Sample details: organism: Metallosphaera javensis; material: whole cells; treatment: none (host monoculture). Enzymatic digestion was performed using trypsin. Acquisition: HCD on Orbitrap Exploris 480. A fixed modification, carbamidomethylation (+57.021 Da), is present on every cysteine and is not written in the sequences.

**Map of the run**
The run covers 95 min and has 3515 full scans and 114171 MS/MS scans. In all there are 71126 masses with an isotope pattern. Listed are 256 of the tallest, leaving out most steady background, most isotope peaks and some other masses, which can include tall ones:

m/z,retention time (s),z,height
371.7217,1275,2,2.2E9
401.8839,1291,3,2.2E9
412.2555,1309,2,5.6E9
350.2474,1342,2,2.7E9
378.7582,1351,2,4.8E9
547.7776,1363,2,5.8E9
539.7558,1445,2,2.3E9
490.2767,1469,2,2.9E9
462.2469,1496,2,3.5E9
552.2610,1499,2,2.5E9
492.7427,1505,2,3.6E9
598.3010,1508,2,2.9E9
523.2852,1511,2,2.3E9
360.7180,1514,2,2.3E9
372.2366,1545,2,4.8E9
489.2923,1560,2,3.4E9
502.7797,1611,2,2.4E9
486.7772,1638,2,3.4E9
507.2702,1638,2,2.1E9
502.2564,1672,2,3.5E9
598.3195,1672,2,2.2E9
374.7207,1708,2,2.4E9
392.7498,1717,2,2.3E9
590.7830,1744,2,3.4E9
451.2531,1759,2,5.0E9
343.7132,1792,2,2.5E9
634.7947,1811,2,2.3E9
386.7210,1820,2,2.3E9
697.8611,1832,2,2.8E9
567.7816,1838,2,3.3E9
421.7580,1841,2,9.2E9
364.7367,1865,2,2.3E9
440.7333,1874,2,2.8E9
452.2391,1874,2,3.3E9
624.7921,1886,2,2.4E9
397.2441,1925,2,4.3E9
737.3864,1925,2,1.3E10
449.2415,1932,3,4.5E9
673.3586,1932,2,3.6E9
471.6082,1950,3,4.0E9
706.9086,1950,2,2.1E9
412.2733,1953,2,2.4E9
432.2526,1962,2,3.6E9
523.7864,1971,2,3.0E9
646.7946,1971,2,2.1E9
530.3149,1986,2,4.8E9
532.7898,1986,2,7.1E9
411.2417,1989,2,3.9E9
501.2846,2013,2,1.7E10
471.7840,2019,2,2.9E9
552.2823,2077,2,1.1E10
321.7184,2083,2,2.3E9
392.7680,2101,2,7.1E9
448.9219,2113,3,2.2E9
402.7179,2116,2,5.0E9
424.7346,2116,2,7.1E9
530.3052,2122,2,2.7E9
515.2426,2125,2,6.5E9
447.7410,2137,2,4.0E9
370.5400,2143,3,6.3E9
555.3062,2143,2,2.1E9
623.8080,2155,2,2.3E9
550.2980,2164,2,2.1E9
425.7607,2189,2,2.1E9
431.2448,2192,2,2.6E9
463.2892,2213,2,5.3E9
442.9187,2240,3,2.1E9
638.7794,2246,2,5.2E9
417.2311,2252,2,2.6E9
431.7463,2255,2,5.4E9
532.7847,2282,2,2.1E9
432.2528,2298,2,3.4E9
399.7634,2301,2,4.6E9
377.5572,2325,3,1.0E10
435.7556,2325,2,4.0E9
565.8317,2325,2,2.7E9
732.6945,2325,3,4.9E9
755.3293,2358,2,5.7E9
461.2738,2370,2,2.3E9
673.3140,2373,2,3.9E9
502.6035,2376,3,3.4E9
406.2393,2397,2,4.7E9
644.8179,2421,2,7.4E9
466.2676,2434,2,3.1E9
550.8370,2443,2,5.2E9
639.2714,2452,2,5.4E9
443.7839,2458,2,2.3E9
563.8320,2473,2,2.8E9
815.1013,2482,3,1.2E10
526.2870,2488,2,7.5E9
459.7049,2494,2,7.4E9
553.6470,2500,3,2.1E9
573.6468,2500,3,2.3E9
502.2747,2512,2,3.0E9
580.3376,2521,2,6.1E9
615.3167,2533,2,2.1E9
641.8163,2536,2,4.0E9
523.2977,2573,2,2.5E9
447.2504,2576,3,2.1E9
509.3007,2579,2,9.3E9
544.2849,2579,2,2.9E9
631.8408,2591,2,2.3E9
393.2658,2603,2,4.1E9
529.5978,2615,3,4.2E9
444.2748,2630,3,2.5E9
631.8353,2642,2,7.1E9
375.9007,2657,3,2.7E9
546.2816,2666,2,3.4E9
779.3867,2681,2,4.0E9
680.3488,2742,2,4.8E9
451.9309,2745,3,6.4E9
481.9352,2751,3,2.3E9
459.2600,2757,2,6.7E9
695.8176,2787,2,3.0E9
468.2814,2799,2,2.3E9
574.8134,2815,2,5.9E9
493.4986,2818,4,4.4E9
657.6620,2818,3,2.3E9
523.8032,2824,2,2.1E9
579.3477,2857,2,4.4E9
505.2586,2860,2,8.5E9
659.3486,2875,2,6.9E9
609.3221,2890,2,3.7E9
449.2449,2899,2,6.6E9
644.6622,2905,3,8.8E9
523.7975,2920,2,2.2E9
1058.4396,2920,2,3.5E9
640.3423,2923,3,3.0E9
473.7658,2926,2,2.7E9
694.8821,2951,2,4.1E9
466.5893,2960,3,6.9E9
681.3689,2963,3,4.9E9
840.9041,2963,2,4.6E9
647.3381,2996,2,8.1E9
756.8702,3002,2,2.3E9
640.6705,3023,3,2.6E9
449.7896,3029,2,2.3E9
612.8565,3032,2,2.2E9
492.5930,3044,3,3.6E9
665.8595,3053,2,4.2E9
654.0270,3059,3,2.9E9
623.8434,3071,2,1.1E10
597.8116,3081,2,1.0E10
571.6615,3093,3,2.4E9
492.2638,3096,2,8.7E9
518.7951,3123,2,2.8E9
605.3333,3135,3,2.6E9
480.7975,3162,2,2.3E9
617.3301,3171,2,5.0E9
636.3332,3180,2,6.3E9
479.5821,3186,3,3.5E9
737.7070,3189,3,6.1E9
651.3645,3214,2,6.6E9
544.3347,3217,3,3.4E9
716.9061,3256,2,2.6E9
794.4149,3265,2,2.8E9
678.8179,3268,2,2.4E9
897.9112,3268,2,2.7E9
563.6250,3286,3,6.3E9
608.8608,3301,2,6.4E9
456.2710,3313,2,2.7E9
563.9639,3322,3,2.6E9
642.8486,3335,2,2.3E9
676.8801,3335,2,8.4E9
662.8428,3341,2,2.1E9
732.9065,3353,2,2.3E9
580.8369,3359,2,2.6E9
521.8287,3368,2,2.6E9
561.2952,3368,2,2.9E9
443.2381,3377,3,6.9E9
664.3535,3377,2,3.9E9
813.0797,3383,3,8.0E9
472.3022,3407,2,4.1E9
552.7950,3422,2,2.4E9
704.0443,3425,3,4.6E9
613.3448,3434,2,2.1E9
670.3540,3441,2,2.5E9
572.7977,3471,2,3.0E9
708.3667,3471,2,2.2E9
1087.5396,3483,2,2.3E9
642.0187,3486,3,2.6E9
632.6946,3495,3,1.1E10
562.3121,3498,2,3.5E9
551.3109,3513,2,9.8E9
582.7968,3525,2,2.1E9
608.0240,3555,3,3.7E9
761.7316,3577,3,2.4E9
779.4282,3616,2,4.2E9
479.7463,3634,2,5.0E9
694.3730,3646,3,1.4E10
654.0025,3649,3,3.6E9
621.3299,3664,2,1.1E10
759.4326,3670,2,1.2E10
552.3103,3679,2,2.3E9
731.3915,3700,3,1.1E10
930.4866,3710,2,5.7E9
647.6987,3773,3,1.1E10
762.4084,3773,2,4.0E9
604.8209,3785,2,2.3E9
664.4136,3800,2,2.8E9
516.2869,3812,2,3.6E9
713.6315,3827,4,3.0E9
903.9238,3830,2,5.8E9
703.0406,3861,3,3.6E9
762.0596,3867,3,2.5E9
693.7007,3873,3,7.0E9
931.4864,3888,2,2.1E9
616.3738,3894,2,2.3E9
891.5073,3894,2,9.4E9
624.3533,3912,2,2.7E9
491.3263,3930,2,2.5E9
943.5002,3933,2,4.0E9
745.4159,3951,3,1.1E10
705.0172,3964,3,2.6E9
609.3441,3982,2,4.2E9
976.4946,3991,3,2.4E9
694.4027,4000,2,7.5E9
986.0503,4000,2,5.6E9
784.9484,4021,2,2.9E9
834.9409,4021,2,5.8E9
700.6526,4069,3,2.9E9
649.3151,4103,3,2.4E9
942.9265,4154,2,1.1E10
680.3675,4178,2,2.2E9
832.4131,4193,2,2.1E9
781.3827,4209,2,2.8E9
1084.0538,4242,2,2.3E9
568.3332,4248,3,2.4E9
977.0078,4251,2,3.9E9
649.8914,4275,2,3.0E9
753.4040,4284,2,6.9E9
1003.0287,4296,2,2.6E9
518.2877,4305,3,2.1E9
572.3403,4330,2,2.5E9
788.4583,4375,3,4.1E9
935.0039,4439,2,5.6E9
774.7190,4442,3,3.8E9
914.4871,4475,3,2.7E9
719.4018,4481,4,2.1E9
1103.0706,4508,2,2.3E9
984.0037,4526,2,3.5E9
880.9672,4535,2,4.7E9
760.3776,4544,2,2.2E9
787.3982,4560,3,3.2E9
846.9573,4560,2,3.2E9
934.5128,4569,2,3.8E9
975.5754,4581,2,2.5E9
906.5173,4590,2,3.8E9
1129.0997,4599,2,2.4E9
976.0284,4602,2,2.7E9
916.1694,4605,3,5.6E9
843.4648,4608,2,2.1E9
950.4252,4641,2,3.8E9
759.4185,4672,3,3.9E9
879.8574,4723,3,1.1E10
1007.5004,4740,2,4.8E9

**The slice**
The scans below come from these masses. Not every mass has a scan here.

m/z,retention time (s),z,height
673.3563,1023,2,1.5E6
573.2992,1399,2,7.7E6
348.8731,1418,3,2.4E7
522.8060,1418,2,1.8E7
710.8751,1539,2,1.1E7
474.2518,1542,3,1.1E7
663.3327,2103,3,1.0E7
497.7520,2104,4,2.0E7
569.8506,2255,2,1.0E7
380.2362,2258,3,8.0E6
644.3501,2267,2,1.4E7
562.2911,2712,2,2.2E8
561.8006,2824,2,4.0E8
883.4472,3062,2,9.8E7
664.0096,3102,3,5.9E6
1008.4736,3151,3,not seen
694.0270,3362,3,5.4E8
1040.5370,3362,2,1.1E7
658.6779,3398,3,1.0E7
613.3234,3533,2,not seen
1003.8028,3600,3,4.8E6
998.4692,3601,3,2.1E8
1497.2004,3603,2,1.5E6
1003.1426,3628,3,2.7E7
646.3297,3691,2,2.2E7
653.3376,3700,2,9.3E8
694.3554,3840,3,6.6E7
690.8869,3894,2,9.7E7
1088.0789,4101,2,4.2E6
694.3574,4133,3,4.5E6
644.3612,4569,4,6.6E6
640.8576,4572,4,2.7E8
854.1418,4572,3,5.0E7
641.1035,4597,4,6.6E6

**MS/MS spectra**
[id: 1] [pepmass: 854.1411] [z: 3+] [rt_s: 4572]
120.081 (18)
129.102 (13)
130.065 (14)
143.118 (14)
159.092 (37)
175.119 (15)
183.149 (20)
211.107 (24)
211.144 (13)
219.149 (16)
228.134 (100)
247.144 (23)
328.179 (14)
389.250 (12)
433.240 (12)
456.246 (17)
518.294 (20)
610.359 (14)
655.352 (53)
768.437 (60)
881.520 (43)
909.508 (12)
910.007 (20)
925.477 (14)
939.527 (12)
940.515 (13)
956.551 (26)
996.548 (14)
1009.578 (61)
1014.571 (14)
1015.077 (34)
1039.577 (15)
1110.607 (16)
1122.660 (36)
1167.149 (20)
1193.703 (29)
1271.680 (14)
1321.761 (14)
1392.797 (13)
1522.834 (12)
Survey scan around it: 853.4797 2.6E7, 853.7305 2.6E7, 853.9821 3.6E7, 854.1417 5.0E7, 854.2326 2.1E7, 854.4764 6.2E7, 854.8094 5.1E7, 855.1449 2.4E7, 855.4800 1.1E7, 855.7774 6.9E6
Fragment annotation: 175.119 [y1], 211.107 [b2-NH3], 228.134 [b2], 328.179 [y5^2+], 389.250 [y3], 456.246 [b4], 518.294 [y4], 655.352 [y5], 768.437 [y6], 881.520 [y7], 939.527 [y16^2+], 940.515 [b8], 996.548 [y17^2+], 1009.578 [y8], 1039.577 [b9], 1110.607 [y19^2+], 1122.660 [y9], 1167.149 [y20^2+], 1193.703 [y10], 1321.761 [y11], 1392.797 [y12]
Peptide: VQIDINKEVEAQALQIIHELTR 99%

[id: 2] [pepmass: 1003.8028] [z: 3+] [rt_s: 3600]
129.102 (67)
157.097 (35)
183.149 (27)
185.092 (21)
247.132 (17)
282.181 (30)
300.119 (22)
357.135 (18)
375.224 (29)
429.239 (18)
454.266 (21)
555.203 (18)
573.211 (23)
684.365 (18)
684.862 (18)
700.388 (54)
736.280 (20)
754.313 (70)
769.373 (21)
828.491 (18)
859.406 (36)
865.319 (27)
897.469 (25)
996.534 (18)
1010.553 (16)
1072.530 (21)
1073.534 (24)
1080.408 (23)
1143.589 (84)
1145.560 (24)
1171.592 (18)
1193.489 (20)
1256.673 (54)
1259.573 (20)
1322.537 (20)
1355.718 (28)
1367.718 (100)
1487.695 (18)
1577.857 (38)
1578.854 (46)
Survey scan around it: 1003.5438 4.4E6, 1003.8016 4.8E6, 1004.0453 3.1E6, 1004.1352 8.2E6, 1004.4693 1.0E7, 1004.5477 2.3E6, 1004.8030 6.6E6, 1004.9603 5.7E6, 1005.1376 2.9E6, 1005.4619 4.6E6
Fragment annotation: 157.097 [a2], 185.092 [b2], 247.132 [y2], 300.119 [b3], 357.135 [b4], 375.224 [y3], 454.266 [int(KPEV)], 555.203 [b6-H2O], 573.211 [b6], 700.388 [y6], 736.280 [b7], 828.491 [y7], 865.319 [b8], 1080.408 [b10], 1143.589 [y10], 1193.489 [b11], 1256.673 [y11], 1322.537 [b12]
Peptide: SPDGSEYETNLENAM[Oxidation]VIGEEKPEVKVE 95%

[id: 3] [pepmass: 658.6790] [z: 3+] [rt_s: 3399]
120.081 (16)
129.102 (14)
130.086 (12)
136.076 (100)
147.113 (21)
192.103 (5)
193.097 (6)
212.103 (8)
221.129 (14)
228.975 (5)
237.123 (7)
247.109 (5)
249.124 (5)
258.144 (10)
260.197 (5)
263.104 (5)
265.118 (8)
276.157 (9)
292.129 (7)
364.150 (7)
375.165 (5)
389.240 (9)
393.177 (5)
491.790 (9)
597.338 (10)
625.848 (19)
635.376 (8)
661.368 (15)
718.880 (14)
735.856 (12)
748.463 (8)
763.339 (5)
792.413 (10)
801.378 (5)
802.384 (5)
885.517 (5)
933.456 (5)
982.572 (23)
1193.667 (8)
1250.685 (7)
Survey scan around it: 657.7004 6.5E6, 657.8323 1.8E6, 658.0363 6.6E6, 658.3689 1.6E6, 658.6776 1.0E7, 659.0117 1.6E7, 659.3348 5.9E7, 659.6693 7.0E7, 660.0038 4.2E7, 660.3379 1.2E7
Fragment annotation: 120.081 [immonium F], 129.102 [y1-H2O], 130.086 [y1-NH3], 147.113 [y1], 260.197 [y2], 735.856 [b14^2+], 801.378 [b15^2+]
Peptide: KMVIAFLDGD[Methyl]HGGDMILK 10%; else KMVIAFLD[Methyl]GDHGGDMILK 10%; else KMVIAFLDGDHGGD[Methyl]MILK 10%; else anything else 70%
Positional isomers that this scan does not fully resolve.

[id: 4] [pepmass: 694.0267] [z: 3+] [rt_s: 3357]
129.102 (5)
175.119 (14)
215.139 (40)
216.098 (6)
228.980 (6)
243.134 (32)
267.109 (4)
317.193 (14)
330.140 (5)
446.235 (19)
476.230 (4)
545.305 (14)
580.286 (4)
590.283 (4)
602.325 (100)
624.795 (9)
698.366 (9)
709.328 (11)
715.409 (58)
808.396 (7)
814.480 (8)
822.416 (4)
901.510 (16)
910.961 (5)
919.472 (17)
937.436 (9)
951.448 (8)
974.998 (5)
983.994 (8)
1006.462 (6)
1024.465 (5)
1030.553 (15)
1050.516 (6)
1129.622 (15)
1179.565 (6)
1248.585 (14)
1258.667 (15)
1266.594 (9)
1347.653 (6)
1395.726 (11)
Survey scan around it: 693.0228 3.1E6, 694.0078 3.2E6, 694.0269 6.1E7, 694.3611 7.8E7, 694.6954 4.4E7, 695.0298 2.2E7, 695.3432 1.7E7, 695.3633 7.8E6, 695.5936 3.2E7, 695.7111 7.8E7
Fragment annotation: 175.119 [y1], 215.139 [a2], 216.098 [int(TN)], 243.134 [b2], 267.109 [int(HE)], 317.193 [y3], 330.140 [int(TNN)], 446.235 [y4], 476.230 [b8^2+], 545.305 [y5], 590.283 [b10^2+], 602.325 [y6], 624.795 [b11-H2O^2+], 698.366 [y13^2+], 715.409 [y7], 814.480 [y8], 822.416 [b7], 901.510 [y9], 910.961 [y17-NH3^2+], 919.472 [y17^2+], 951.448 [b8], 974.998 [y18-H2O^2+], 983.994 [y18^2+], 1030.553 [y10], 1050.516 [b9], 1129.622 [y11], 1179.565 [b10], 1248.585 [b11-H2O], 1258.667 [y12], 1266.594 [b11], 1347.653 [b12-H2O], 1395.726 [y13]
Peptide: IETNNLHEVESVLGVEAAR 99%

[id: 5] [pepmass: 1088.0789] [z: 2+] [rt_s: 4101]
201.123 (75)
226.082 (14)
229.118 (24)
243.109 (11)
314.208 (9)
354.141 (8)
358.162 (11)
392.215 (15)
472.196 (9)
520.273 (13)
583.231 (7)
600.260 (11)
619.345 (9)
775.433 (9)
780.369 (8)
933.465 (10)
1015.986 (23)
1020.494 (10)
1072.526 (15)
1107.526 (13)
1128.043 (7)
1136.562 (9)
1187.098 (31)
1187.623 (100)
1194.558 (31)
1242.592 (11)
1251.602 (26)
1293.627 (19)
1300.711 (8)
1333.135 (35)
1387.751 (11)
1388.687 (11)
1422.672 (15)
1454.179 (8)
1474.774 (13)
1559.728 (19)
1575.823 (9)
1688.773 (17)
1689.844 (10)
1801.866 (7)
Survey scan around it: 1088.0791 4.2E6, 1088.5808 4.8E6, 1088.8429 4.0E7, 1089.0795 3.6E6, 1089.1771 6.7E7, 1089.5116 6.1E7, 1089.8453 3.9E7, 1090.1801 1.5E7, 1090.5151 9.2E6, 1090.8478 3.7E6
Fragment annotation: 201.123 [b2], 314.208 [b3], 775.433 [y7], 1187.623 [y11], 1300.711 [y12], 1387.751 [y13], 1474.774 [y14], 1575.823 [y15]
Peptide: SILATNTSSIPISDIGEITSR 90%

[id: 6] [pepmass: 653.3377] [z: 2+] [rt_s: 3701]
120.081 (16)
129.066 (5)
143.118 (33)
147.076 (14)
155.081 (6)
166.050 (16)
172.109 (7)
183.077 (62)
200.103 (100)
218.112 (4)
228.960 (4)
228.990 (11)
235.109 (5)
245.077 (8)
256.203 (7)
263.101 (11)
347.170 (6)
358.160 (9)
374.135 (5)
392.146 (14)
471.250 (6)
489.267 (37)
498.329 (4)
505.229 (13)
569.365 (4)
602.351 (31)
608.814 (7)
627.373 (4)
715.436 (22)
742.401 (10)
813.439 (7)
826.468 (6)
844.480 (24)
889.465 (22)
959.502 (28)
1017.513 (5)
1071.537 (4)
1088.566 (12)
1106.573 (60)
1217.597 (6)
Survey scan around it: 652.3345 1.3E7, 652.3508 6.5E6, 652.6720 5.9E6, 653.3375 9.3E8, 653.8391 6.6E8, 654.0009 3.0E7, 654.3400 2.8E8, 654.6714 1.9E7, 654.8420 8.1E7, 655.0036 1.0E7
Fragment annotation: 120.081 [immonium F], 129.066 [y2-H2O], 147.076 [y2], 172.109 [a2], 183.077 [b2-NH3], 200.103 [b2], 218.112 [y3], 235.109 [int(FD-CO)], 245.077 [int(DE)], 256.203 [int(LK[Methyl])], 263.101 [int(FD)], 347.170 [b3], 358.160 [int(DEL)], 374.135 [int(FDE-H2O)], 392.146 [int(FDE)], 489.267 [y5], 498.329 [int(ELLK[Methyl])], 505.229 [int(FDEL)], 602.351 [y6], 608.814 [b11^2+], 715.436 [y7], 826.468 [y8-H2O], 844.480 [y8], 1071.537 [b9-NH3], 1088.566 [b9], 1106.573 [y10], 1217.597 [y11-NH3]
Peptide: AQFDELLK[Methyl]EAGA 65%; else AQFDELLKE[Methyl]AGA 20%
Positional isomers that this scan does not fully resolve.

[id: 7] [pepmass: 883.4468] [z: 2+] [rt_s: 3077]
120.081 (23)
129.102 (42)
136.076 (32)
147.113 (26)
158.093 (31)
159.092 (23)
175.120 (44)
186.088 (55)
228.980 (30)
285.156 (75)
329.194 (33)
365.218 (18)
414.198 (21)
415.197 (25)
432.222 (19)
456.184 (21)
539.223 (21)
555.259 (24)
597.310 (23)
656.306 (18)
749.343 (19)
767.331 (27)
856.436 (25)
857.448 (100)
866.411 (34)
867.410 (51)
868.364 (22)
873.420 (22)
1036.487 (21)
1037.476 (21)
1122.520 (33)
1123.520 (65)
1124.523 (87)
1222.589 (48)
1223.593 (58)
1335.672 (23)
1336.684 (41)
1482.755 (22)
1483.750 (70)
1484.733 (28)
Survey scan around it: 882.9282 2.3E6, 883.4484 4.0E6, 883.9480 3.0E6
Fragment annotation: 120.081 [immonium F], 136.076 [immonium Y], 158.093 [a2], 175.120 [y1], 186.088 [b2], 285.156 [b3], 329.194 [y3], 415.197 [b4-NH3], 432.222 [b4], 656.306 [y6-NH3], 1122.520 [y10]
Peptide: NAVFLVSYQAENTPGR 90%

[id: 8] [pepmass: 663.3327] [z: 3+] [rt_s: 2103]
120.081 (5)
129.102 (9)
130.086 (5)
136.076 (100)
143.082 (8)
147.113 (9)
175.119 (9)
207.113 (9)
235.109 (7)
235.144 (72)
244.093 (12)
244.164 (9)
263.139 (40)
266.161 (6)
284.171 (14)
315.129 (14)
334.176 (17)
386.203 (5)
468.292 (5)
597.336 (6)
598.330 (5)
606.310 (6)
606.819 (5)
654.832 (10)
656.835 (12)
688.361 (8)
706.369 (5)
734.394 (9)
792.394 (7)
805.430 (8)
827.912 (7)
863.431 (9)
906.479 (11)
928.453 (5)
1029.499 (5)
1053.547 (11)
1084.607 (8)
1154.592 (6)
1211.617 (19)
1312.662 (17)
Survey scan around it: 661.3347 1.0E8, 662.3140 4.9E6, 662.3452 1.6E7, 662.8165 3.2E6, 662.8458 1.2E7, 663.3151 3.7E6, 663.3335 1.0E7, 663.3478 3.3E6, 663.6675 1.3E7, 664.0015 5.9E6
Fragment annotation: 120.081 [immonium F], 129.102 [y1-H2O], 130.086 [y1-NH3], 136.076 [immonium Y], 143.082 [int(AA)], 147.113 [y1], 207.113 [int(YA-CO)], 235.109 [int(YA)], 235.144 [a2], 244.093 [int(AGD)], 263.139 [b2], 266.161 [y2-H2O], 284.171 [y2], 315.129 [int(AAGD)], 334.176 [b3], 468.292 [y4], 597.336 [y5], 606.310 [y11^2+], 656.835 [y12^2+], 706.369 [y13^2+], 734.394 [y6], 792.394 [y15^2+], 805.430 [y7], 827.912 [y16^2+], 863.431 [y17^2+], 906.479 [y8], 1053.547 [y9], 1154.592 [y10], 1211.617 [y11], 1312.662 [y12]
Peptide: VYAAGDVTGTFTAHEAIHK 99%

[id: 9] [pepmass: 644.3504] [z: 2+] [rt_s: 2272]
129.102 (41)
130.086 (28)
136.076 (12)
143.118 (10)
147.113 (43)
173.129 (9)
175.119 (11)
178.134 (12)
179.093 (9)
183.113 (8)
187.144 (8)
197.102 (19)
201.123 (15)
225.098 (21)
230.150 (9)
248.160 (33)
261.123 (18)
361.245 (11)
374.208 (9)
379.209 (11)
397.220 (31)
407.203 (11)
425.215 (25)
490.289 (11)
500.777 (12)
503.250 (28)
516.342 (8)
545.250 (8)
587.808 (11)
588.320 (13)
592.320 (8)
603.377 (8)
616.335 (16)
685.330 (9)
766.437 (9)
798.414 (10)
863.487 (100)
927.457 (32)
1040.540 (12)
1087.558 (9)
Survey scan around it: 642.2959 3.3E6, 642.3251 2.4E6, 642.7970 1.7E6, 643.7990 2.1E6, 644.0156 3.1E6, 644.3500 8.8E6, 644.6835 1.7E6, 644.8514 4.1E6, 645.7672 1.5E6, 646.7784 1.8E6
Fragment annotation: 129.102 [y1-H2O], 130.086 [y1-NH3], 136.076 [immonium Y], 147.113 [y1], 173.129 [a2], 183.113 [b2-H2O], 197.102 [int(SH-CO)], 201.123 [b2], 225.098 [int(SH)], 230.150 [y2-H2O], 248.160 [y2], 261.123 [int(PY)], 361.245 [y3], 374.208 [int(PYI)], 397.220 [a4], 407.203 [b4-H2O], 425.215 [b4], 490.289 [y4], 500.777 [y8^2+], 503.250 [int(PYIE)], 587.808 [y10^2+], 603.377 [y5], 616.335 [int(PYIEL)], 685.330 [b6], 766.437 [y6], 798.414 [b7], 863.487 [y7], 927.457 [b8], 1040.540 [b9]
Peptide: LSSHPYIELTK 99%

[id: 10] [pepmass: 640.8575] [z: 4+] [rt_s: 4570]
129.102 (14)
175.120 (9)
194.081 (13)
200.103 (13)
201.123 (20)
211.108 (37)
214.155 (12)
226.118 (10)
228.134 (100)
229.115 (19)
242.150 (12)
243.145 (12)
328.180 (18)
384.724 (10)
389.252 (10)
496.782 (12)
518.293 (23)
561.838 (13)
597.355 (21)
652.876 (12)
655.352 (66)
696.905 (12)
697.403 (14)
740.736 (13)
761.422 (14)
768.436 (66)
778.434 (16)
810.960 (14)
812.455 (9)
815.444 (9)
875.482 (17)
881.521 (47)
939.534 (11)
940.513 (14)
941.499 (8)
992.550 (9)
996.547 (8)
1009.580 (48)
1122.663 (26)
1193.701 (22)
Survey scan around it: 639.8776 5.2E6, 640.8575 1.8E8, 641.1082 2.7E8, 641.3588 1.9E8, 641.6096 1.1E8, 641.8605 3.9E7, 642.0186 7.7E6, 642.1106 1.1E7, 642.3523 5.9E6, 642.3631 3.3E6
The same neutral mass as scan 1, at another charge and at about the same time. The peaks in common include that scan's y5^2+, y6, y7, y8, y9, y10, y16^2+ and y17^2+.
Fragment annotation: 175.120 [y1], 200.103 [int(AQ)], 211.108 [b2-NH3], 214.155 [int(QI-CO)], 228.134 [b2], 242.150 [int(QI)], 243.145 [int(NK)], 328.180 [y5^2+], 384.724 [y6^2+], 389.252 [y3], 496.782 [y8-NH3^2+], 518.293 [y4], 561.838 [y9^2+], 597.355 [y10^2+], 652.876 [y11-NH3^2+], 655.352 [y5], 696.905 [y12^2+], 697.403 [y12^2+ isotope], 740.736 [y19^3+], 761.422 [y13^2+], 768.436 [y6], 778.434 [y20^3+], 810.960 [y14^2+], 875.482 [y15^2+], 881.521 [y7], 939.534 [y16^2+], 940.513 [b8], 992.550 [y8-NH3], 996.547 [y17^2+], 1009.580 [y8], 1122.663 [y9], 1193.701 [y10]
Peptide: VQIDINKEVEAQALQIIHELTR 99%

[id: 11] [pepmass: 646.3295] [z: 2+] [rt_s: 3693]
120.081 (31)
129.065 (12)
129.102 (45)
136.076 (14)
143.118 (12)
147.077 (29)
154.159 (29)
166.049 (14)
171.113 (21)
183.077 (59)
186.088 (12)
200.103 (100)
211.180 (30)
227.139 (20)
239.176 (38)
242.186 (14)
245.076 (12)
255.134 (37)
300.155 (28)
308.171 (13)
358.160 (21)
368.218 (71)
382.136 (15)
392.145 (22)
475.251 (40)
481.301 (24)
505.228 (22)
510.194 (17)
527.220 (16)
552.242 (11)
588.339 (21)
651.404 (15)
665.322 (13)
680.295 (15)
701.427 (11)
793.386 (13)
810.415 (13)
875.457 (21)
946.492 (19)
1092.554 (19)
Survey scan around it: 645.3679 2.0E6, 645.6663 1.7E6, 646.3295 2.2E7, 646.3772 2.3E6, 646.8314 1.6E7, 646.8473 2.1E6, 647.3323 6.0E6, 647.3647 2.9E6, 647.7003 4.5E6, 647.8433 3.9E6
Fragment annotation: 120.081 [immonium F], 129.065 [y2-H2O], 147.077 [y2], 183.077 [b2-NH3], 200.103 [b2], 358.160 [int(DEL)], 392.145 [int(FDE)], 475.251 [y5], 505.228 [int(FDEL)], 588.339 [y6], 701.427 [y7], 1092.554 [y10]
Peptide: AQFDELLKEAGA 90%

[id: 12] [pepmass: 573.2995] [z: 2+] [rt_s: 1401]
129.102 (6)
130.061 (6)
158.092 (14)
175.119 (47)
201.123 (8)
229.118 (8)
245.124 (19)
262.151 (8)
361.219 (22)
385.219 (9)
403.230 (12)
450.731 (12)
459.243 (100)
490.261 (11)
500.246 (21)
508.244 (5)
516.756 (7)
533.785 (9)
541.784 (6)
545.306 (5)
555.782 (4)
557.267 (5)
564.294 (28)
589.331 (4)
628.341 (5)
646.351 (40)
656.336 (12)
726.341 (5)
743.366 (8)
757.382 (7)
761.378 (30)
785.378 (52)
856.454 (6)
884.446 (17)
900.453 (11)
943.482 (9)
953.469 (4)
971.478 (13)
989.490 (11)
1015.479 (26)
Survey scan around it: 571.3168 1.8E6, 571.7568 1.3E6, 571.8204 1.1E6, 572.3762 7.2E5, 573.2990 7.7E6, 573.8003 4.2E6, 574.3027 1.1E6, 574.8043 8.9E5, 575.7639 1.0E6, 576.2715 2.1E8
Fragment annotation: 158.092 [y1-NH3], 175.119 [y1], 201.123 [a2], 229.118 [b2], 245.124 [y2-NH3], 262.151 [y2], 361.219 [y3], 385.219 [b3], 450.731 [y8-NH3^2+], 459.243 [y8^2+], 490.261 [y4], 500.246 [b4], 508.244 [y9-NH3^2+], 516.756 [y9^2+], 557.267 [b5], 564.294 [parent-H2O^2+], 589.331 [y5], 628.341 [y6-H2O], 646.351 [y6], 656.336 [b6], 743.366 [y7-H2O], 757.382 [a7], 761.378 [y7], 785.378 [b7], 856.454 [a8], 884.446 [b8], 900.453 [y8-NH3], 943.482 [a9], 953.469 [b9-H2O], 971.478 [b9], 1015.479 [y9-NH3]
Peptide: LDRDGVEVSR 99%

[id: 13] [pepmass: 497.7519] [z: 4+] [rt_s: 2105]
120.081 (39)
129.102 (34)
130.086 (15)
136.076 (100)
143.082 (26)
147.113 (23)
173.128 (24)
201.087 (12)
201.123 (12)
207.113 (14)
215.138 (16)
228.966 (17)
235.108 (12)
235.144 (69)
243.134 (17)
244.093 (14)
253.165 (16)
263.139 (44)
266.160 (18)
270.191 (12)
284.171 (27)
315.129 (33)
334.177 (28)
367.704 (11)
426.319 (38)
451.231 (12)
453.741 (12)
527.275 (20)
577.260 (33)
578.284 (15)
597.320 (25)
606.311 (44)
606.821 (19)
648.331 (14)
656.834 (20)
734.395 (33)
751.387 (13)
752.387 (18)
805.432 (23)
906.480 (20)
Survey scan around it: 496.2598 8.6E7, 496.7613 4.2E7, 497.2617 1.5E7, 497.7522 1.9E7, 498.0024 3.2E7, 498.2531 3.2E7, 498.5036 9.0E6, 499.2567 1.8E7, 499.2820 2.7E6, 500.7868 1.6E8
The same neutral mass as scan 8, at another charge and at about the same time. The peaks in common include that scan's b3, y1, y2, y6, y7, y8, y11^2+ and y12^2+.
Fragment annotation: 120.081 [immonium F], 129.102 [y1-H2O], 130.086 [y1-NH3], 136.076 [immonium Y], 143.082 [int(AA)], 147.113 [y1], 173.128 [int(VT-CO)], 201.087 [int(EA)], 201.123 [int(VT)], 207.113 [int(YA-CO)], 235.108 [int(YA)], 235.144 [a2], 244.093 [int(AGD)], 263.139 [b2], 266.160 [y2-H2O], 284.171 [y2], 315.129 [int(AAGD)], 334.177 [b3], 367.704 [y6^2+], 451.231 [int(HEAI)], 453.741 [y8^2+], 527.275 [y9^2+], 577.260 [b6], 606.311 [y11^2+], 648.331 [y12-NH3^2+], 656.834 [y12^2+], 734.395 [y6], 805.432 [y7], 906.480 [y8]
Peptide: VYAAGDVTGTFTAHEAIHK 99%

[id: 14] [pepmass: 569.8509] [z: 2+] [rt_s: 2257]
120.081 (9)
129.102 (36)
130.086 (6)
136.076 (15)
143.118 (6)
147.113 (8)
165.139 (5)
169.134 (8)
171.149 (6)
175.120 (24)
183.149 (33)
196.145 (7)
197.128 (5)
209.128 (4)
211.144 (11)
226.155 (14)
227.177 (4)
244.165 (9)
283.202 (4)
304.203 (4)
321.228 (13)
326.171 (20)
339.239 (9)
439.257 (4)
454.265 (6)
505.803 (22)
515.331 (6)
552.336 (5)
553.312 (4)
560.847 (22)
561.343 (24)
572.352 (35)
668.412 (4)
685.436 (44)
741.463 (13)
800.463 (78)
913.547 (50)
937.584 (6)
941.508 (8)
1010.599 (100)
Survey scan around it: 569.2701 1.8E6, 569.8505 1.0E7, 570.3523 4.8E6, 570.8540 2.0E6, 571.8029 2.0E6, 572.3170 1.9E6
Fragment annotation: 175.120 [y1], 183.149 [int(PI-CO)], 209.128 [b2-NH3], 211.144 [int(PI)], 226.155 [b2], 321.228 [b3-H2O], 326.171 [int(PID)], 339.239 [b3], 439.257 [int(PIDL)], 454.265 [b4], 505.803 [y10^2+], 515.331 [y5], 560.847 [parent-H2O^2+], 561.343 [parent-NH3^2+], 572.352 [y6], 668.412 [y7-NH3], 685.436 [y7], 800.463 [y8], 913.547 [y9], 1010.599 [y10]
Peptide: KPIDLGGLAVR 99%

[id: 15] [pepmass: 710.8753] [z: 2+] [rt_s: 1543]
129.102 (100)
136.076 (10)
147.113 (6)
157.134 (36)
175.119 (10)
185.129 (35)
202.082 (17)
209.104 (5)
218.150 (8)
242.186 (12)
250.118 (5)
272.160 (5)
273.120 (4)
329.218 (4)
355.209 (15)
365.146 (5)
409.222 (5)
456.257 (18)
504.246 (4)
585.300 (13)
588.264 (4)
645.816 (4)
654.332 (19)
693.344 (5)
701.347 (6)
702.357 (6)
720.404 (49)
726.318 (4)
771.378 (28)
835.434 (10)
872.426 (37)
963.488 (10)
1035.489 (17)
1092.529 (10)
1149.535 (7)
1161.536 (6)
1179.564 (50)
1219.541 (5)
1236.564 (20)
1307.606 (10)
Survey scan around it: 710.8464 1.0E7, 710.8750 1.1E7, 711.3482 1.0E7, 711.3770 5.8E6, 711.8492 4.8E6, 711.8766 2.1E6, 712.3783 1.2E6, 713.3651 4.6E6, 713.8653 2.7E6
Fragment annotation: 136.076 [immonium Y], 175.119 [y1], 242.186 [b2], 329.218 [b3], 409.222 [y3], 645.816 [y11-NH3^2+], 654.332 [y11^2+], 701.347 [b6], 702.357 [parent-NH3^2+], 720.404 [y6], 835.434 [y7], 963.488 [y8], 1092.529 [y9], 1179.564 [y10]
Peptide: IKSEQDPTLAYR 99%

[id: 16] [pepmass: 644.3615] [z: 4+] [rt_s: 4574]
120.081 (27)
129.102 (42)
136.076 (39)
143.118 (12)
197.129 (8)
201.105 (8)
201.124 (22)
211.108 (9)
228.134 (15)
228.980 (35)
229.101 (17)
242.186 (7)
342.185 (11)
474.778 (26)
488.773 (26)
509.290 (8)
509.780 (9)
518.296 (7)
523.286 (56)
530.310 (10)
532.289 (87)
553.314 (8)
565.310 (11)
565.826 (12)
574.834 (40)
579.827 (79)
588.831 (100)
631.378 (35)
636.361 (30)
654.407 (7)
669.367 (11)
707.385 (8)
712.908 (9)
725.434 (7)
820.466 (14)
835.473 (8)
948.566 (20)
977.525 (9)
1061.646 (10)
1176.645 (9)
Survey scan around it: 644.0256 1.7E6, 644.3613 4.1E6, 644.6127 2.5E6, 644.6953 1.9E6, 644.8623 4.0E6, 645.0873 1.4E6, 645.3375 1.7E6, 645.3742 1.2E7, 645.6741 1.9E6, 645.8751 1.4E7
Fragment annotation: -
Peptide: no confident match

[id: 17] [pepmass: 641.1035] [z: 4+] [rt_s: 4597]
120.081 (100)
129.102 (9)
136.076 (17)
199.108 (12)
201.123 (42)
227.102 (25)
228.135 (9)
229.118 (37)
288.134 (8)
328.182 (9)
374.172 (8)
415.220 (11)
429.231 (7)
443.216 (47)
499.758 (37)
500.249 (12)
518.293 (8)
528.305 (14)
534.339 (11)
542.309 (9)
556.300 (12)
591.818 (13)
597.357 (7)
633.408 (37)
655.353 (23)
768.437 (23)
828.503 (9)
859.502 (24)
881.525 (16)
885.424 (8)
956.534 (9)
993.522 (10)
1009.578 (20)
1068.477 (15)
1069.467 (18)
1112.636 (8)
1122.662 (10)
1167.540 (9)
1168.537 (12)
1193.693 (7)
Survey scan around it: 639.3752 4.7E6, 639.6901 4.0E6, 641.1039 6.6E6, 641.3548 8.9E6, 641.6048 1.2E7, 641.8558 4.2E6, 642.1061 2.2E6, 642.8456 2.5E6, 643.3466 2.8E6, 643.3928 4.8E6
Compared with scan 1, the neutral mass is about 0.98 Da heavier. Shared peaks include scan 1's y4, y5, y5^2+, y6, y7, y8, y9 and y10. Moved by the same mass: that scan's b2 to 229.118.
Fragment annotation: 201.123 [a2], 229.118 [b2], 328.182 [y5^2+], 518.293 [y4], 597.357 [y10^2+], 655.353 [y5], 768.437 [y6], 881.525 [y7], 1009.578 [y8], 1122.662 [y9], 1193.693 [y10]
Peptide: VQ[Deamidated]IDINKEVEAQALQIIHELTR 80%; else VQIDIN[Deamidated]KEVEAQALQIIHELTR 5%; else anything else 15%
Positional isomers that this scan does not fully resolve.

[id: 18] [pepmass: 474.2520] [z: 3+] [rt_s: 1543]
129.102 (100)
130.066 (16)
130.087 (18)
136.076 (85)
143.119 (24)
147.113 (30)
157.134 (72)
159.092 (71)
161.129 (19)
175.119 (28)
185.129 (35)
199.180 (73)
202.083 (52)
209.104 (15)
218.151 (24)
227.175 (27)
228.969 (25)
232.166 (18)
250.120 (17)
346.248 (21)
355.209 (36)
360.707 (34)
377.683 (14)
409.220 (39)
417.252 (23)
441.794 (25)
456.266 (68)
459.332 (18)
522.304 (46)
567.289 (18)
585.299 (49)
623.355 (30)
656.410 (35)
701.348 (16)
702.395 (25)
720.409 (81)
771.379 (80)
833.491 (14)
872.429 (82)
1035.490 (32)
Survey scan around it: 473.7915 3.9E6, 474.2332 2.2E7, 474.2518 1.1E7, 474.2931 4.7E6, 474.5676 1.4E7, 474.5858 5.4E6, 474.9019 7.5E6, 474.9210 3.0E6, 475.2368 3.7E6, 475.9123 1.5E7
Same neutral mass as scan 15, in a different charge state and at about the same time. Shared peaks include that scan's b6, y1, y3 and y6.
Fragment annotation: 136.076 [immonium Y], 175.119 [y1], 360.707 [y6^2+], 409.220 [y3], 522.304 [y4], 623.355 [y5], 701.348 [b6], 702.395 [y6-H2O], 720.409 [y6]
Peptide: IKSEQDPTLAYR 90%

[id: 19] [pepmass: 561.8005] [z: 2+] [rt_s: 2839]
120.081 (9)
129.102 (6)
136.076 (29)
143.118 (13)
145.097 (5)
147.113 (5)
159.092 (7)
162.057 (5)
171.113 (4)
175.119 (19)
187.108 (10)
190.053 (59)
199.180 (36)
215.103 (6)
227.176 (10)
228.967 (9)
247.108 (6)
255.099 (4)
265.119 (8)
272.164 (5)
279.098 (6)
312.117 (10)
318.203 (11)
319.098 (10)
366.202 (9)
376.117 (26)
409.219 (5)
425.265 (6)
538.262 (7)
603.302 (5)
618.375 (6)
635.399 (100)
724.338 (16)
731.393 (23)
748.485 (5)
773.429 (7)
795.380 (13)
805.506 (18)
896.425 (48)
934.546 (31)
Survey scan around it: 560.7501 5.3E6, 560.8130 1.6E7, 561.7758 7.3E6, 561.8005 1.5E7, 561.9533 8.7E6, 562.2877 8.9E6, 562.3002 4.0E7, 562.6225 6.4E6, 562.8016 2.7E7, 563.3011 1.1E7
Fragment annotation: -
Peptide: not identified

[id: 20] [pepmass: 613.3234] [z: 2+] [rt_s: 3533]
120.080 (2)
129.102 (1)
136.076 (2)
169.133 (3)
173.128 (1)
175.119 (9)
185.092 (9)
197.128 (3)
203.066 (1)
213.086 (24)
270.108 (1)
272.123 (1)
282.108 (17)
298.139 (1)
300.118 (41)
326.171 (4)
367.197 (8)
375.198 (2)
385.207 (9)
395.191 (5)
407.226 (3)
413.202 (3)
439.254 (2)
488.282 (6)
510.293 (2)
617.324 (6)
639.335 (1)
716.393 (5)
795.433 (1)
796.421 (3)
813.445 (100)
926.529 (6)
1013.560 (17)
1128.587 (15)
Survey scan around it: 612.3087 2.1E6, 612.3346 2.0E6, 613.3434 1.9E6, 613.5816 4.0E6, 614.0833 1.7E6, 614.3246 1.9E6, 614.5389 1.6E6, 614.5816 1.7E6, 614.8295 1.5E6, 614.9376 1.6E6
Fragment annotation: 169.133 [int(PV-CO)], 175.119 [y1], 185.092 [a2], 197.128 [int(PV)], 203.066 [int(DS)], 213.086 [b2], 272.123 [a3], 282.108 [b3-H2O], 300.118 [b3], 326.171 [int(PVE)], 375.198 [y3], 385.207 [a4], 395.191 [b4-H2O], 407.226 [y7^2+], 413.202 [b4], 439.254 [int(LPVE)], 488.282 [y4], 510.293 [int(PVELA)], 617.324 [y5], 639.335 [int(PVELAE)], 716.393 [y6], 795.433 [y7-H2O], 796.421 [y7-NH3], 813.445 [y7], 926.529 [y8], 1013.560 [y9], 1128.587 [y10]
Peptide: PDSLPVELAER 99%

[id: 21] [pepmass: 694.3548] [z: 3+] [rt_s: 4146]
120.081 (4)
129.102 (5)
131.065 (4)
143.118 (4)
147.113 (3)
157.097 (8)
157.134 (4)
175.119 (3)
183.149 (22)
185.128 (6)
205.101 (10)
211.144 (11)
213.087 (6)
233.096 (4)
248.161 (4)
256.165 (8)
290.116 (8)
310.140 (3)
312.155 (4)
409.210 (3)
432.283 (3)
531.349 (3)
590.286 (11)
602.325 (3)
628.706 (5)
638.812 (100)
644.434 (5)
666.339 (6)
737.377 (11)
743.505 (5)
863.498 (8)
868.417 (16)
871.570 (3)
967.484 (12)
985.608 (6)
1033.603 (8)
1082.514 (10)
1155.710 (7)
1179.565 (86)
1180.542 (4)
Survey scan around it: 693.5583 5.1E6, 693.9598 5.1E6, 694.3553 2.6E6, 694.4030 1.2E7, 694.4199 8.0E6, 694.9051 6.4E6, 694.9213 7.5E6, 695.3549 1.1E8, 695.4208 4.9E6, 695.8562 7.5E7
Fragment annotation: 175.119 [y1], 602.325 [y6], 1180.542 [b10]
Peptide: IETNN[Deamidated]LHEVESVLGVEAAR 15%; else YVMNKLSSGQRLMGFGHR 15%; else IETN[Deamidated]NLHEVESVLGVEAAR 10%; else anything else 60%

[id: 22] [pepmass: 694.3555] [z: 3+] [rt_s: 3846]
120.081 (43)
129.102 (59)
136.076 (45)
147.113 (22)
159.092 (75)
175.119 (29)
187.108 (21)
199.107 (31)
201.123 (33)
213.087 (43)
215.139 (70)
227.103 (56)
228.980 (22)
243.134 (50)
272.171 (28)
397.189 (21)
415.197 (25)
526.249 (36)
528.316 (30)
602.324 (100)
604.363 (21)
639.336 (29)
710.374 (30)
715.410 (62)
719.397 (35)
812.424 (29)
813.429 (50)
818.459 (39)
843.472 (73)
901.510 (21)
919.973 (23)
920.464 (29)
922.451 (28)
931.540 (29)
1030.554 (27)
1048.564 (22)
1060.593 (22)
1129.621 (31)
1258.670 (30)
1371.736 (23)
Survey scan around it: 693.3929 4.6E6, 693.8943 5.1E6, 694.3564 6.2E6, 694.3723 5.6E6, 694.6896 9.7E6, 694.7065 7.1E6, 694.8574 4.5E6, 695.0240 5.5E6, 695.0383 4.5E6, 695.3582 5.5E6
Relative to scan 4, the neutral mass is about 0.99 Da heavier. The peaks in common include scan 4's b2, y1, y6, y7, y9, y10, y11 and y12. Moved by the same mass, divided by the ion's charge: scan 4's y17^2+ to 919.973.
Fragment annotation: 175.119 [y1], 215.139 [a2], 243.134 [b2], 526.249 [b9^2+], 602.324 [y6], 715.410 [y7], 812.424 [y15^2+], 901.510 [y9], 919.973 [y17^2+], 1030.554 [y10], 1129.621 [y11], 1258.670 [y12]
Peptide: IETNN[Deamidated]LHEVESVLGVEAAR 85%; else IETN[Deamidated]NLHEVESVLGVEAAR 10%
Positional isomers that this scan does not fully resolve.

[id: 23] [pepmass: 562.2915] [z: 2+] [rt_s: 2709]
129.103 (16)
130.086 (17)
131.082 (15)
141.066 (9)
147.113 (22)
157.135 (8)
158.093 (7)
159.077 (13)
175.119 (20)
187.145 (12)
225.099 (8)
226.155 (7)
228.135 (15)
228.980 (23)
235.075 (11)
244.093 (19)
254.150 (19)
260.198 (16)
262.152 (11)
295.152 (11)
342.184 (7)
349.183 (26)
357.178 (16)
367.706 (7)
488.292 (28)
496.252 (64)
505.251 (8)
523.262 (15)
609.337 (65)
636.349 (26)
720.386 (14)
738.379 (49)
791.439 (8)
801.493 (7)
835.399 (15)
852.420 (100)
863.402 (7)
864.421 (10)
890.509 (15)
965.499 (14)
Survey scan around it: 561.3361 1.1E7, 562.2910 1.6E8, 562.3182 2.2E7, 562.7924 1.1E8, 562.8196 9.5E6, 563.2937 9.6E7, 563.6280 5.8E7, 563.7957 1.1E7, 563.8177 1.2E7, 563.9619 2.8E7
Fragment annotation: 131.082 [a2], 141.066 [b2-H2O], 158.093 [y1-NH3], 159.077 [b2], 175.119 [y1], 228.135 [int(IN)], 244.093 [int(NE)], 254.150 [b3-H2O], 262.152 [y2], 349.183 [y3], 357.178 [int(INE)], 496.252 [y4], 609.337 [y5], 738.379 [y6], 835.399 [y7-NH3], 852.420 [y7], 965.499 [y8]
Peptide: GTINELFSSR 99%

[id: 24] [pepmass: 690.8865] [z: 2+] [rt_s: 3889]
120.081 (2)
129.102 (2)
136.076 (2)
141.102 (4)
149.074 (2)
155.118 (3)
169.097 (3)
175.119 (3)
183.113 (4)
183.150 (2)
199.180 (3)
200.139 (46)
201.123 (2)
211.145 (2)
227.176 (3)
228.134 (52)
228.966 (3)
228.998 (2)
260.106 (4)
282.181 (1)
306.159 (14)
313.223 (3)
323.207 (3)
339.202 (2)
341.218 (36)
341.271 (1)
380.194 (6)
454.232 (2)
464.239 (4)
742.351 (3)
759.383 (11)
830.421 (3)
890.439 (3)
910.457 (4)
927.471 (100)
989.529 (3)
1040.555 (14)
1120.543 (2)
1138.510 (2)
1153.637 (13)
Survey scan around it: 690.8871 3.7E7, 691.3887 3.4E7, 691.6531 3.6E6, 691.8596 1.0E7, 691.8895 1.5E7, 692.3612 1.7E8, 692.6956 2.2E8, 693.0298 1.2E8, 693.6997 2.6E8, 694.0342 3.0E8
Fragment annotation: 141.102 [int(PA-CO)], 169.097 [int(PA)], 175.119 [y1], 183.150 [int(LP-CO)], 199.180 [int(IL-CO)], 200.139 [a2], 211.145 [int(LP)], 227.176 [int(IL)], 228.134 [b2], 282.181 [int(LPA)], 306.159 [y2], 313.223 [a3], 323.207 [b3-H2O], 339.202 [int(PLQ)], 341.218 [b3], 380.194 [y6^2+], 454.232 [int(PLQD)], 464.239 [y8^2+], 742.351 [y6-NH3], 759.383 [y6], 830.421 [y7], 927.471 [y8], 1040.555 [y9], 1153.637 [y10]
Peptide: NILLPAPLQDMR 99%

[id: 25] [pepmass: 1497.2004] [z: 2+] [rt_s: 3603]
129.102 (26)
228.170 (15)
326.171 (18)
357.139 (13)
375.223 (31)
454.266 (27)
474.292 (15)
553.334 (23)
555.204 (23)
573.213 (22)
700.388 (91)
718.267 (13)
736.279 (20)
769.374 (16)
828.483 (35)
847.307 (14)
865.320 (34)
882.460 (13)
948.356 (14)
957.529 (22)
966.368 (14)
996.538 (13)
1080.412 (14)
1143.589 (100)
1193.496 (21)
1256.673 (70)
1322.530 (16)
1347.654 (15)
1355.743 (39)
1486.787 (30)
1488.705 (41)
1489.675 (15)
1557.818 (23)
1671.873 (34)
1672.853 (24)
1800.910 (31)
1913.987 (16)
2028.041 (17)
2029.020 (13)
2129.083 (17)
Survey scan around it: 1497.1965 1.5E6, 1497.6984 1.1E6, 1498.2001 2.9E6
Compared with scan 2, the neutral mass is about 16.00 Da lighter. The peaks in common include scan 2's b10, b11, b12, y3, y6, y7, y10 and y11.
Fragment annotation: 228.170 [int(VK)], 326.171 [int(PEV)], 357.139 [b4], 375.223 [y3], 454.266 [int(KPEV)], 474.292 [y4], 553.334 [int(PEVKV)], 555.204 [b6-H2O], 573.213 [b6], 700.388 [y6], 718.267 [b7-H2O], 736.279 [b7], 828.483 [y7], 847.307 [b8-H2O], 865.320 [b8], 948.356 [b9-H2O], 957.529 [y8], 966.368 [b9], 1080.412 [b10], 1143.589 [y10], 1193.496 [b11], 1256.673 [y11], 1322.530 [b12], 1347.654 [y24^2+], 1355.743 [y12], 1486.787 [y13], 1557.818 [y14], 1671.873 [y15], 1800.910 [y16], 1913.987 [y17], 2028.041 [y18], 2129.083 [y19]
Peptide: SPDGSEYETNLENAMVIGEEKPEVKVE 99%

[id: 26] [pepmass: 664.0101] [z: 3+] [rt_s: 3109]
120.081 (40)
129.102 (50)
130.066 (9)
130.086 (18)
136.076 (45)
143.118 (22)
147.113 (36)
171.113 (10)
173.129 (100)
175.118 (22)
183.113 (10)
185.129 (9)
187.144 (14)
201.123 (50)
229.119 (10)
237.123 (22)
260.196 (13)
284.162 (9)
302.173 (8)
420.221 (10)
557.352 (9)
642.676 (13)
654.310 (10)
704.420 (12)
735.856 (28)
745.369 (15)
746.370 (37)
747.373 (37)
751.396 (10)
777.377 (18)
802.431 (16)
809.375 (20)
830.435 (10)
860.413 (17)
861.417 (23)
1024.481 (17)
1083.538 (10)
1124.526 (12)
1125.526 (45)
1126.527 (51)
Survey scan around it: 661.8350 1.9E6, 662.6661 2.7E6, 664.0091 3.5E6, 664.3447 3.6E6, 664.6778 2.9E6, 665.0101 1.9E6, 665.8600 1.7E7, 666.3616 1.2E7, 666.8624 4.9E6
Fragment annotation: 120.081 [immonium F], 129.102 [y1-H2O], 130.086 [y1-NH3], 147.113 [y1], 187.144 [y3^2+], 260.196 [y2], 557.352 [b5], 642.676 [parent-CH4SO^3+], 704.420 [b6], 735.856 [b14^2+], 809.375 [b15^2+]
Peptide: K[Methyl]MVIAFLDGDHGGDM[Oxidation]ILK 35%; else anything else 65%

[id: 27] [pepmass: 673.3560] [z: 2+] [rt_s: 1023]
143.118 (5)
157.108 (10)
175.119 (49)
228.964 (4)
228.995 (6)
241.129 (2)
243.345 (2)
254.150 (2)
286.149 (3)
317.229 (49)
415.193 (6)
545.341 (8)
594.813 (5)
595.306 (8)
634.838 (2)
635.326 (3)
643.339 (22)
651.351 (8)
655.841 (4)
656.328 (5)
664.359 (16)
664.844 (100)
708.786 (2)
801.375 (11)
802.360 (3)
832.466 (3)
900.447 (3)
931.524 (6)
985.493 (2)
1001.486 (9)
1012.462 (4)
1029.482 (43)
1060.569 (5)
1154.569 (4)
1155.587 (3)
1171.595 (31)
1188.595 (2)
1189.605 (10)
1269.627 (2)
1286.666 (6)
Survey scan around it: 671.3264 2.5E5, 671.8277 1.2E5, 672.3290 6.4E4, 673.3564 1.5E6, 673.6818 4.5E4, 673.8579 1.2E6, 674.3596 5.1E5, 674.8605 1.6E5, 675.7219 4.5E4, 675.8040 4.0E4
Fragment annotation: 157.108 [y1-H2O], 175.119 [y1], 286.149 [b2], 415.193 [b3], 595.306 [y9^2+], 664.359 [parent-H2O^2+], 664.844 [parent-NH3^2+], 931.524 [y7], 1060.569 [y8], 1154.569 [b9-NH3], 1171.595 [b9], 1189.605 [y9]
Peptide: REEEMVQRIR 25%; else anything else 75%

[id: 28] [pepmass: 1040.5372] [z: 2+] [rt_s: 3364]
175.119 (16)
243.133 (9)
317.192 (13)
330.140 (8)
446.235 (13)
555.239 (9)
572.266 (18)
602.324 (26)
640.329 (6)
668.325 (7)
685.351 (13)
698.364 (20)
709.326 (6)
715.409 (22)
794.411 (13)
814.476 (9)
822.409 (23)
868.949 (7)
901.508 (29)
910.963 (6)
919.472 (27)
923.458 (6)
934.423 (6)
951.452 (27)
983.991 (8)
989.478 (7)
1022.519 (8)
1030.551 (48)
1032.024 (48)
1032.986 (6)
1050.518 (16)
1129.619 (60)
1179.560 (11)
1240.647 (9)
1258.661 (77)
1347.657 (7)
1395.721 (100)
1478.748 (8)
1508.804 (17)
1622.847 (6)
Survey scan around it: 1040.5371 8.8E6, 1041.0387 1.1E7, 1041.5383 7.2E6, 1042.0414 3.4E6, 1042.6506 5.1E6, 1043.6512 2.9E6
The same neutral mass as scan 4, at another charge and at about the same time. Shared peaks include that scan's y9, y10, y11, y12, y13, y13^2+, y17^2+ and y18^2+.
Fragment annotation: 175.119 [y1], 243.133 [b2], 317.192 [y3], 330.140 [int(TNN)], 446.235 [y4], 555.239 [b5-NH3], 572.266 [b5], 602.324 [y6], 668.325 [b6-NH3], 685.351 [b6], 698.364 [y13^2+], 715.409 [y7], 794.411 [a7], 814.476 [y8], 822.409 [b7], 868.949 [y16^2+], 901.508 [y9], 910.963 [y17-NH3^2+], 919.472 [y17^2+], 923.458 [a8], 934.423 [b8-NH3], 951.452 [b8], 983.991 [y18^2+], 1022.519 [a9], 1030.551 [y10], 1032.024 [parent-NH3^2+], 1050.518 [b9], 1129.619 [y11], 1179.560 [b10], 1240.647 [y12-H2O], 1258.661 [y12], 1347.657 [b12-H2O], 1395.721 [y13], 1478.748 [b13], 1508.804 [y14], 1622.847 [y15]
Peptide: IETNNLHEVESVLGVEAAR 99%

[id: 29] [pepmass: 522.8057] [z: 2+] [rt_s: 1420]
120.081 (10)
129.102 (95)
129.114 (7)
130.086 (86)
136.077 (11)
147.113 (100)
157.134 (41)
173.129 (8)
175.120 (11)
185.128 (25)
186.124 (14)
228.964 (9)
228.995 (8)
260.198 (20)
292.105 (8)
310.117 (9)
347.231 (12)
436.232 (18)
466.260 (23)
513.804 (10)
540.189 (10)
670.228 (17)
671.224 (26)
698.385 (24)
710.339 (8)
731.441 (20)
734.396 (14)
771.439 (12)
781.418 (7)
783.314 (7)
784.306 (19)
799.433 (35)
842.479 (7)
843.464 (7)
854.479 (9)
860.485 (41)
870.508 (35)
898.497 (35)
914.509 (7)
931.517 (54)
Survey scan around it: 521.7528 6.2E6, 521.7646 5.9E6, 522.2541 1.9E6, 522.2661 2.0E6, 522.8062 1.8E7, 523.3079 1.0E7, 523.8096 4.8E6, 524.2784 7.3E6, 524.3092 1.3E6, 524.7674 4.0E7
Fragment annotation: 129.102 [y1-H2O], 129.114 [immonium R], 130.086 [y1-NH3], 147.113 [y1], 157.134 [a2], 185.128 [b2], 347.231 [y3], 466.260 [y8^2+], 513.804 [parent-H2O^2+], 698.385 [b6], 731.441 [y6], 771.439 [a7], 781.418 [b7-H2O], 799.433 [b7], 842.479 [y7-H2O], 843.464 [y7-NH3], 860.485 [y7], 870.508 [a8], 898.497 [b8], 931.517 [y8]
Peptide: LAELRDTVK 99%

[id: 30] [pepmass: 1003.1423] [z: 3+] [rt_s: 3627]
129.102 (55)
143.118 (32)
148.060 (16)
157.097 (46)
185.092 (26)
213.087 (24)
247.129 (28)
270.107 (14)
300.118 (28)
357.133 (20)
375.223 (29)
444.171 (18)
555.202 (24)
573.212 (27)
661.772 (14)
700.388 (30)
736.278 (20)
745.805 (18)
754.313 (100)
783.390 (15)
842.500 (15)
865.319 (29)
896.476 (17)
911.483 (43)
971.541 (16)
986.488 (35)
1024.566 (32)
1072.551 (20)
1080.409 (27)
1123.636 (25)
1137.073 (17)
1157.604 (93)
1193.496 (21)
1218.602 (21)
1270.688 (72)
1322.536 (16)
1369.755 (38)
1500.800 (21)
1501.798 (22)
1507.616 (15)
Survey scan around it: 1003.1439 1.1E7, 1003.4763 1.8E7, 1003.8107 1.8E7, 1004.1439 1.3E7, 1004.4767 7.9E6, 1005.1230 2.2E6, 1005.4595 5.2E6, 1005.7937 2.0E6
Relative to scan 25, the neutral mass is about 14.02 Da heavier. The peaks in common include scan 25's b6, b7, b8, b10, b11, b12, y3 and y6. Moved by the same mass: scan 25's y7 to 842.500, y8 to 971.541, y10 to 1157.604, y11 to 1270.688, y12 to 1369.755.
Fragment annotation: 148.060 [y1], 157.097 [a2], 185.092 [b2], 213.087 [int(PD)], 247.129 [y2], 270.107 [int(PDG)], 300.118 [b3], 375.223 [y3], 444.171 [b5], 555.202 [b6-H2O], 573.212 [b6], 700.388 [y6], 736.278 [b7], 842.500 [y7], 865.319 [b8], 971.541 [y8], 1080.409 [b10], 1157.604 [y10], 1193.496 [b11], 1270.688 [y11], 1322.536 [b12], 1369.755 [y12], 1500.800 [y13], 1501.798 [y13 isotope], 1507.616 [b14]
Peptide: SPDGSEYETNLENAMVIGEEK[Methyl]PEVKVE 80%; else PSDGSEYETNLENAMVIGEEK[Methyl]PEVKVE 5%; else anything else 15%
Two adjacent residues could be the other way round.

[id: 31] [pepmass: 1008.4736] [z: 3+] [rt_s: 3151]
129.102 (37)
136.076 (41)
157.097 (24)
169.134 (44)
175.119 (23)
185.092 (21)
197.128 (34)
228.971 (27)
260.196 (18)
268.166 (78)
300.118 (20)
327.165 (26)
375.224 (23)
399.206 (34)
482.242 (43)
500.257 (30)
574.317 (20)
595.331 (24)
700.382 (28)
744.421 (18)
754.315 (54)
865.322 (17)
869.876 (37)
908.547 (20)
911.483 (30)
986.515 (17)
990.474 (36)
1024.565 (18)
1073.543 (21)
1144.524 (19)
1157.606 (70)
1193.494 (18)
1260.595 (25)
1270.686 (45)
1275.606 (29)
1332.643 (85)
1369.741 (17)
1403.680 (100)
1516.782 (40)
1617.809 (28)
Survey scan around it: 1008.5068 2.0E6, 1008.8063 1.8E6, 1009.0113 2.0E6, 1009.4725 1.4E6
Fragment annotation: 136.076 [immonium Y], 157.097 [a2], 185.092 [b2], 300.118 [b3], 375.224 [y3], 700.382 [y6], 865.322 [b8], 1157.606 [y10], 1193.494 [b11], 1270.686 [y11], 1369.741 [y12], 1516.782 [y13]
Peptide: SPDGSEYETNLENAM[Oxidation]VIGEEK[Methyl]PEVKVE 25%; else SPDGSEYETNLENAM[Oxidation]VIGEE[Methyl]KPEVKVE 5%; else SPDGSEYETNLENAM[Oxidation]VIGE[Methyl]EKPEVKVE 5%; else anything else 65%
Positional isomers that this scan does not fully resolve.

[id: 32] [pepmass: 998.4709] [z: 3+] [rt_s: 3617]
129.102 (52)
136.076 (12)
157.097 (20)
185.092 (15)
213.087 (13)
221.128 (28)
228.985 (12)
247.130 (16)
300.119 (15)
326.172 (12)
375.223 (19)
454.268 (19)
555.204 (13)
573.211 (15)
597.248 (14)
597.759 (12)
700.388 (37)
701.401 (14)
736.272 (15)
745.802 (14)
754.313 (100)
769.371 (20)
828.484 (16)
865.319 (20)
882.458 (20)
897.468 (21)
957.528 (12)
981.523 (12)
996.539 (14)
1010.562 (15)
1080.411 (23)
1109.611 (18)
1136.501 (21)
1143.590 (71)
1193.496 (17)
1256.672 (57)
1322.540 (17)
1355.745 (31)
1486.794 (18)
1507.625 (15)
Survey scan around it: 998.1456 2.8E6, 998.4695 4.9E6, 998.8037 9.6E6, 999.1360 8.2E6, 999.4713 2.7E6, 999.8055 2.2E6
The same neutral mass as scan 25, in a different charge state and at about the same time. The peaks in common include that scan's y3, y6, y7, y8, y10, y11, y12 and y13.
Fragment annotation: 136.076 [immonium Y], 157.097 [a2], 185.092 [b2], 213.087 [int(PD)], 247.130 [y2], 300.119 [b3], 326.172 [int(PEV)], 375.223 [y3], 454.268 [int(KPEV)], 555.204 [b6-H2O], 573.211 [b6], 700.388 [y6], 736.272 [b7], 828.484 [y7], 865.319 [b8], 957.528 [y8], 1080.411 [b10], 1143.590 [y10], 1193.496 [b11], 1256.672 [y11], 1322.540 [b12], 1355.745 [y12], 1486.794 [y13], 1507.625 [b14]
Peptide: SPDGSEYETNLENAMVIGEEKPEVKVE 95%; else PSDGSEYETNLENAMVIGEEKPEVKVE 5%
Two adjacent residues could be the other way round.

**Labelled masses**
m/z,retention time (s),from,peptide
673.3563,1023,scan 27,REEEMVQRIR (only a guess)
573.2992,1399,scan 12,LDRDGVEVSR
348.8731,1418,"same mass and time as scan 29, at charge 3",LAELRDTVK
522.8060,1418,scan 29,LAELRDTVK
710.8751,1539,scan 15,IKSEQDPTLAYR
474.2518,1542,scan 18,IKSEQDPTLAYR
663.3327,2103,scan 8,VYAAGDVTGTFTAHEAIHK
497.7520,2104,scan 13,VYAAGDVTGTFTAHEAIHK
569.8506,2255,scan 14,KPIDLGGLAVR
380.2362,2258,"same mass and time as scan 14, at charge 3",KPIDLGGLAVR
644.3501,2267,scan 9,LSSHPYIELTK
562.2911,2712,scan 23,GTINELFSSR
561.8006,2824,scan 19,not assigned
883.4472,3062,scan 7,NAVFLVSYQAENTPGR
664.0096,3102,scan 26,K[Methyl]MVIAFLDGDHGGDM[Oxidation]ILK (only a guess)
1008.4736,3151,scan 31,SPDGSEYETNLENAM[Oxidation]VIGEEK[Methyl]PEVKVE (only a guess)
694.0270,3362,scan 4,IETNNLHEVESVLGVEAAR
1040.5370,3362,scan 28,IETNNLHEVESVLGVEAAR
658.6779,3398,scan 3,KMVIAFLDGD[Methyl]HGGDMILK (only a guess)
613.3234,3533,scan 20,PDSLPVELAER
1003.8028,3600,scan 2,SPDGSEYETNLENAM[Oxidation]VIGEEKPEVKVE
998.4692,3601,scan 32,SPDGSEYETNLENAMVIGEEKPEVKVE
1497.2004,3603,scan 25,SPDGSEYETNLENAMVIGEEKPEVKVE
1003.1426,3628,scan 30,SPDGSEYETNLENAMVIGEEK[Methyl]PEVKVE (uncertain)
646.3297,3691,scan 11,AQFDELLKEAGA
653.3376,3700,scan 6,AQFDELLK[Methyl]EAGA (site uncertain)
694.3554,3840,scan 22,IETNN[Deamidated]LHEVESVLGVEAAR (site uncertain)
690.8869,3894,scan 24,NILLPAPLQDMR
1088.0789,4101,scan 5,SILATNTSSIPISDIGEITSR
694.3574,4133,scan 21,IETNN[Deamidated]LHEVESVLGVEAAR (only a guess)
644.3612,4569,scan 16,not assigned
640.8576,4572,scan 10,VQIDINKEVEAQALQIIHELTR
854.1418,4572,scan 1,VQIDINKEVEAQALQIIHELTR
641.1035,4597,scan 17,VQ[Deamidated]IDINKEVEAQALQIIHELTR (site uncertain)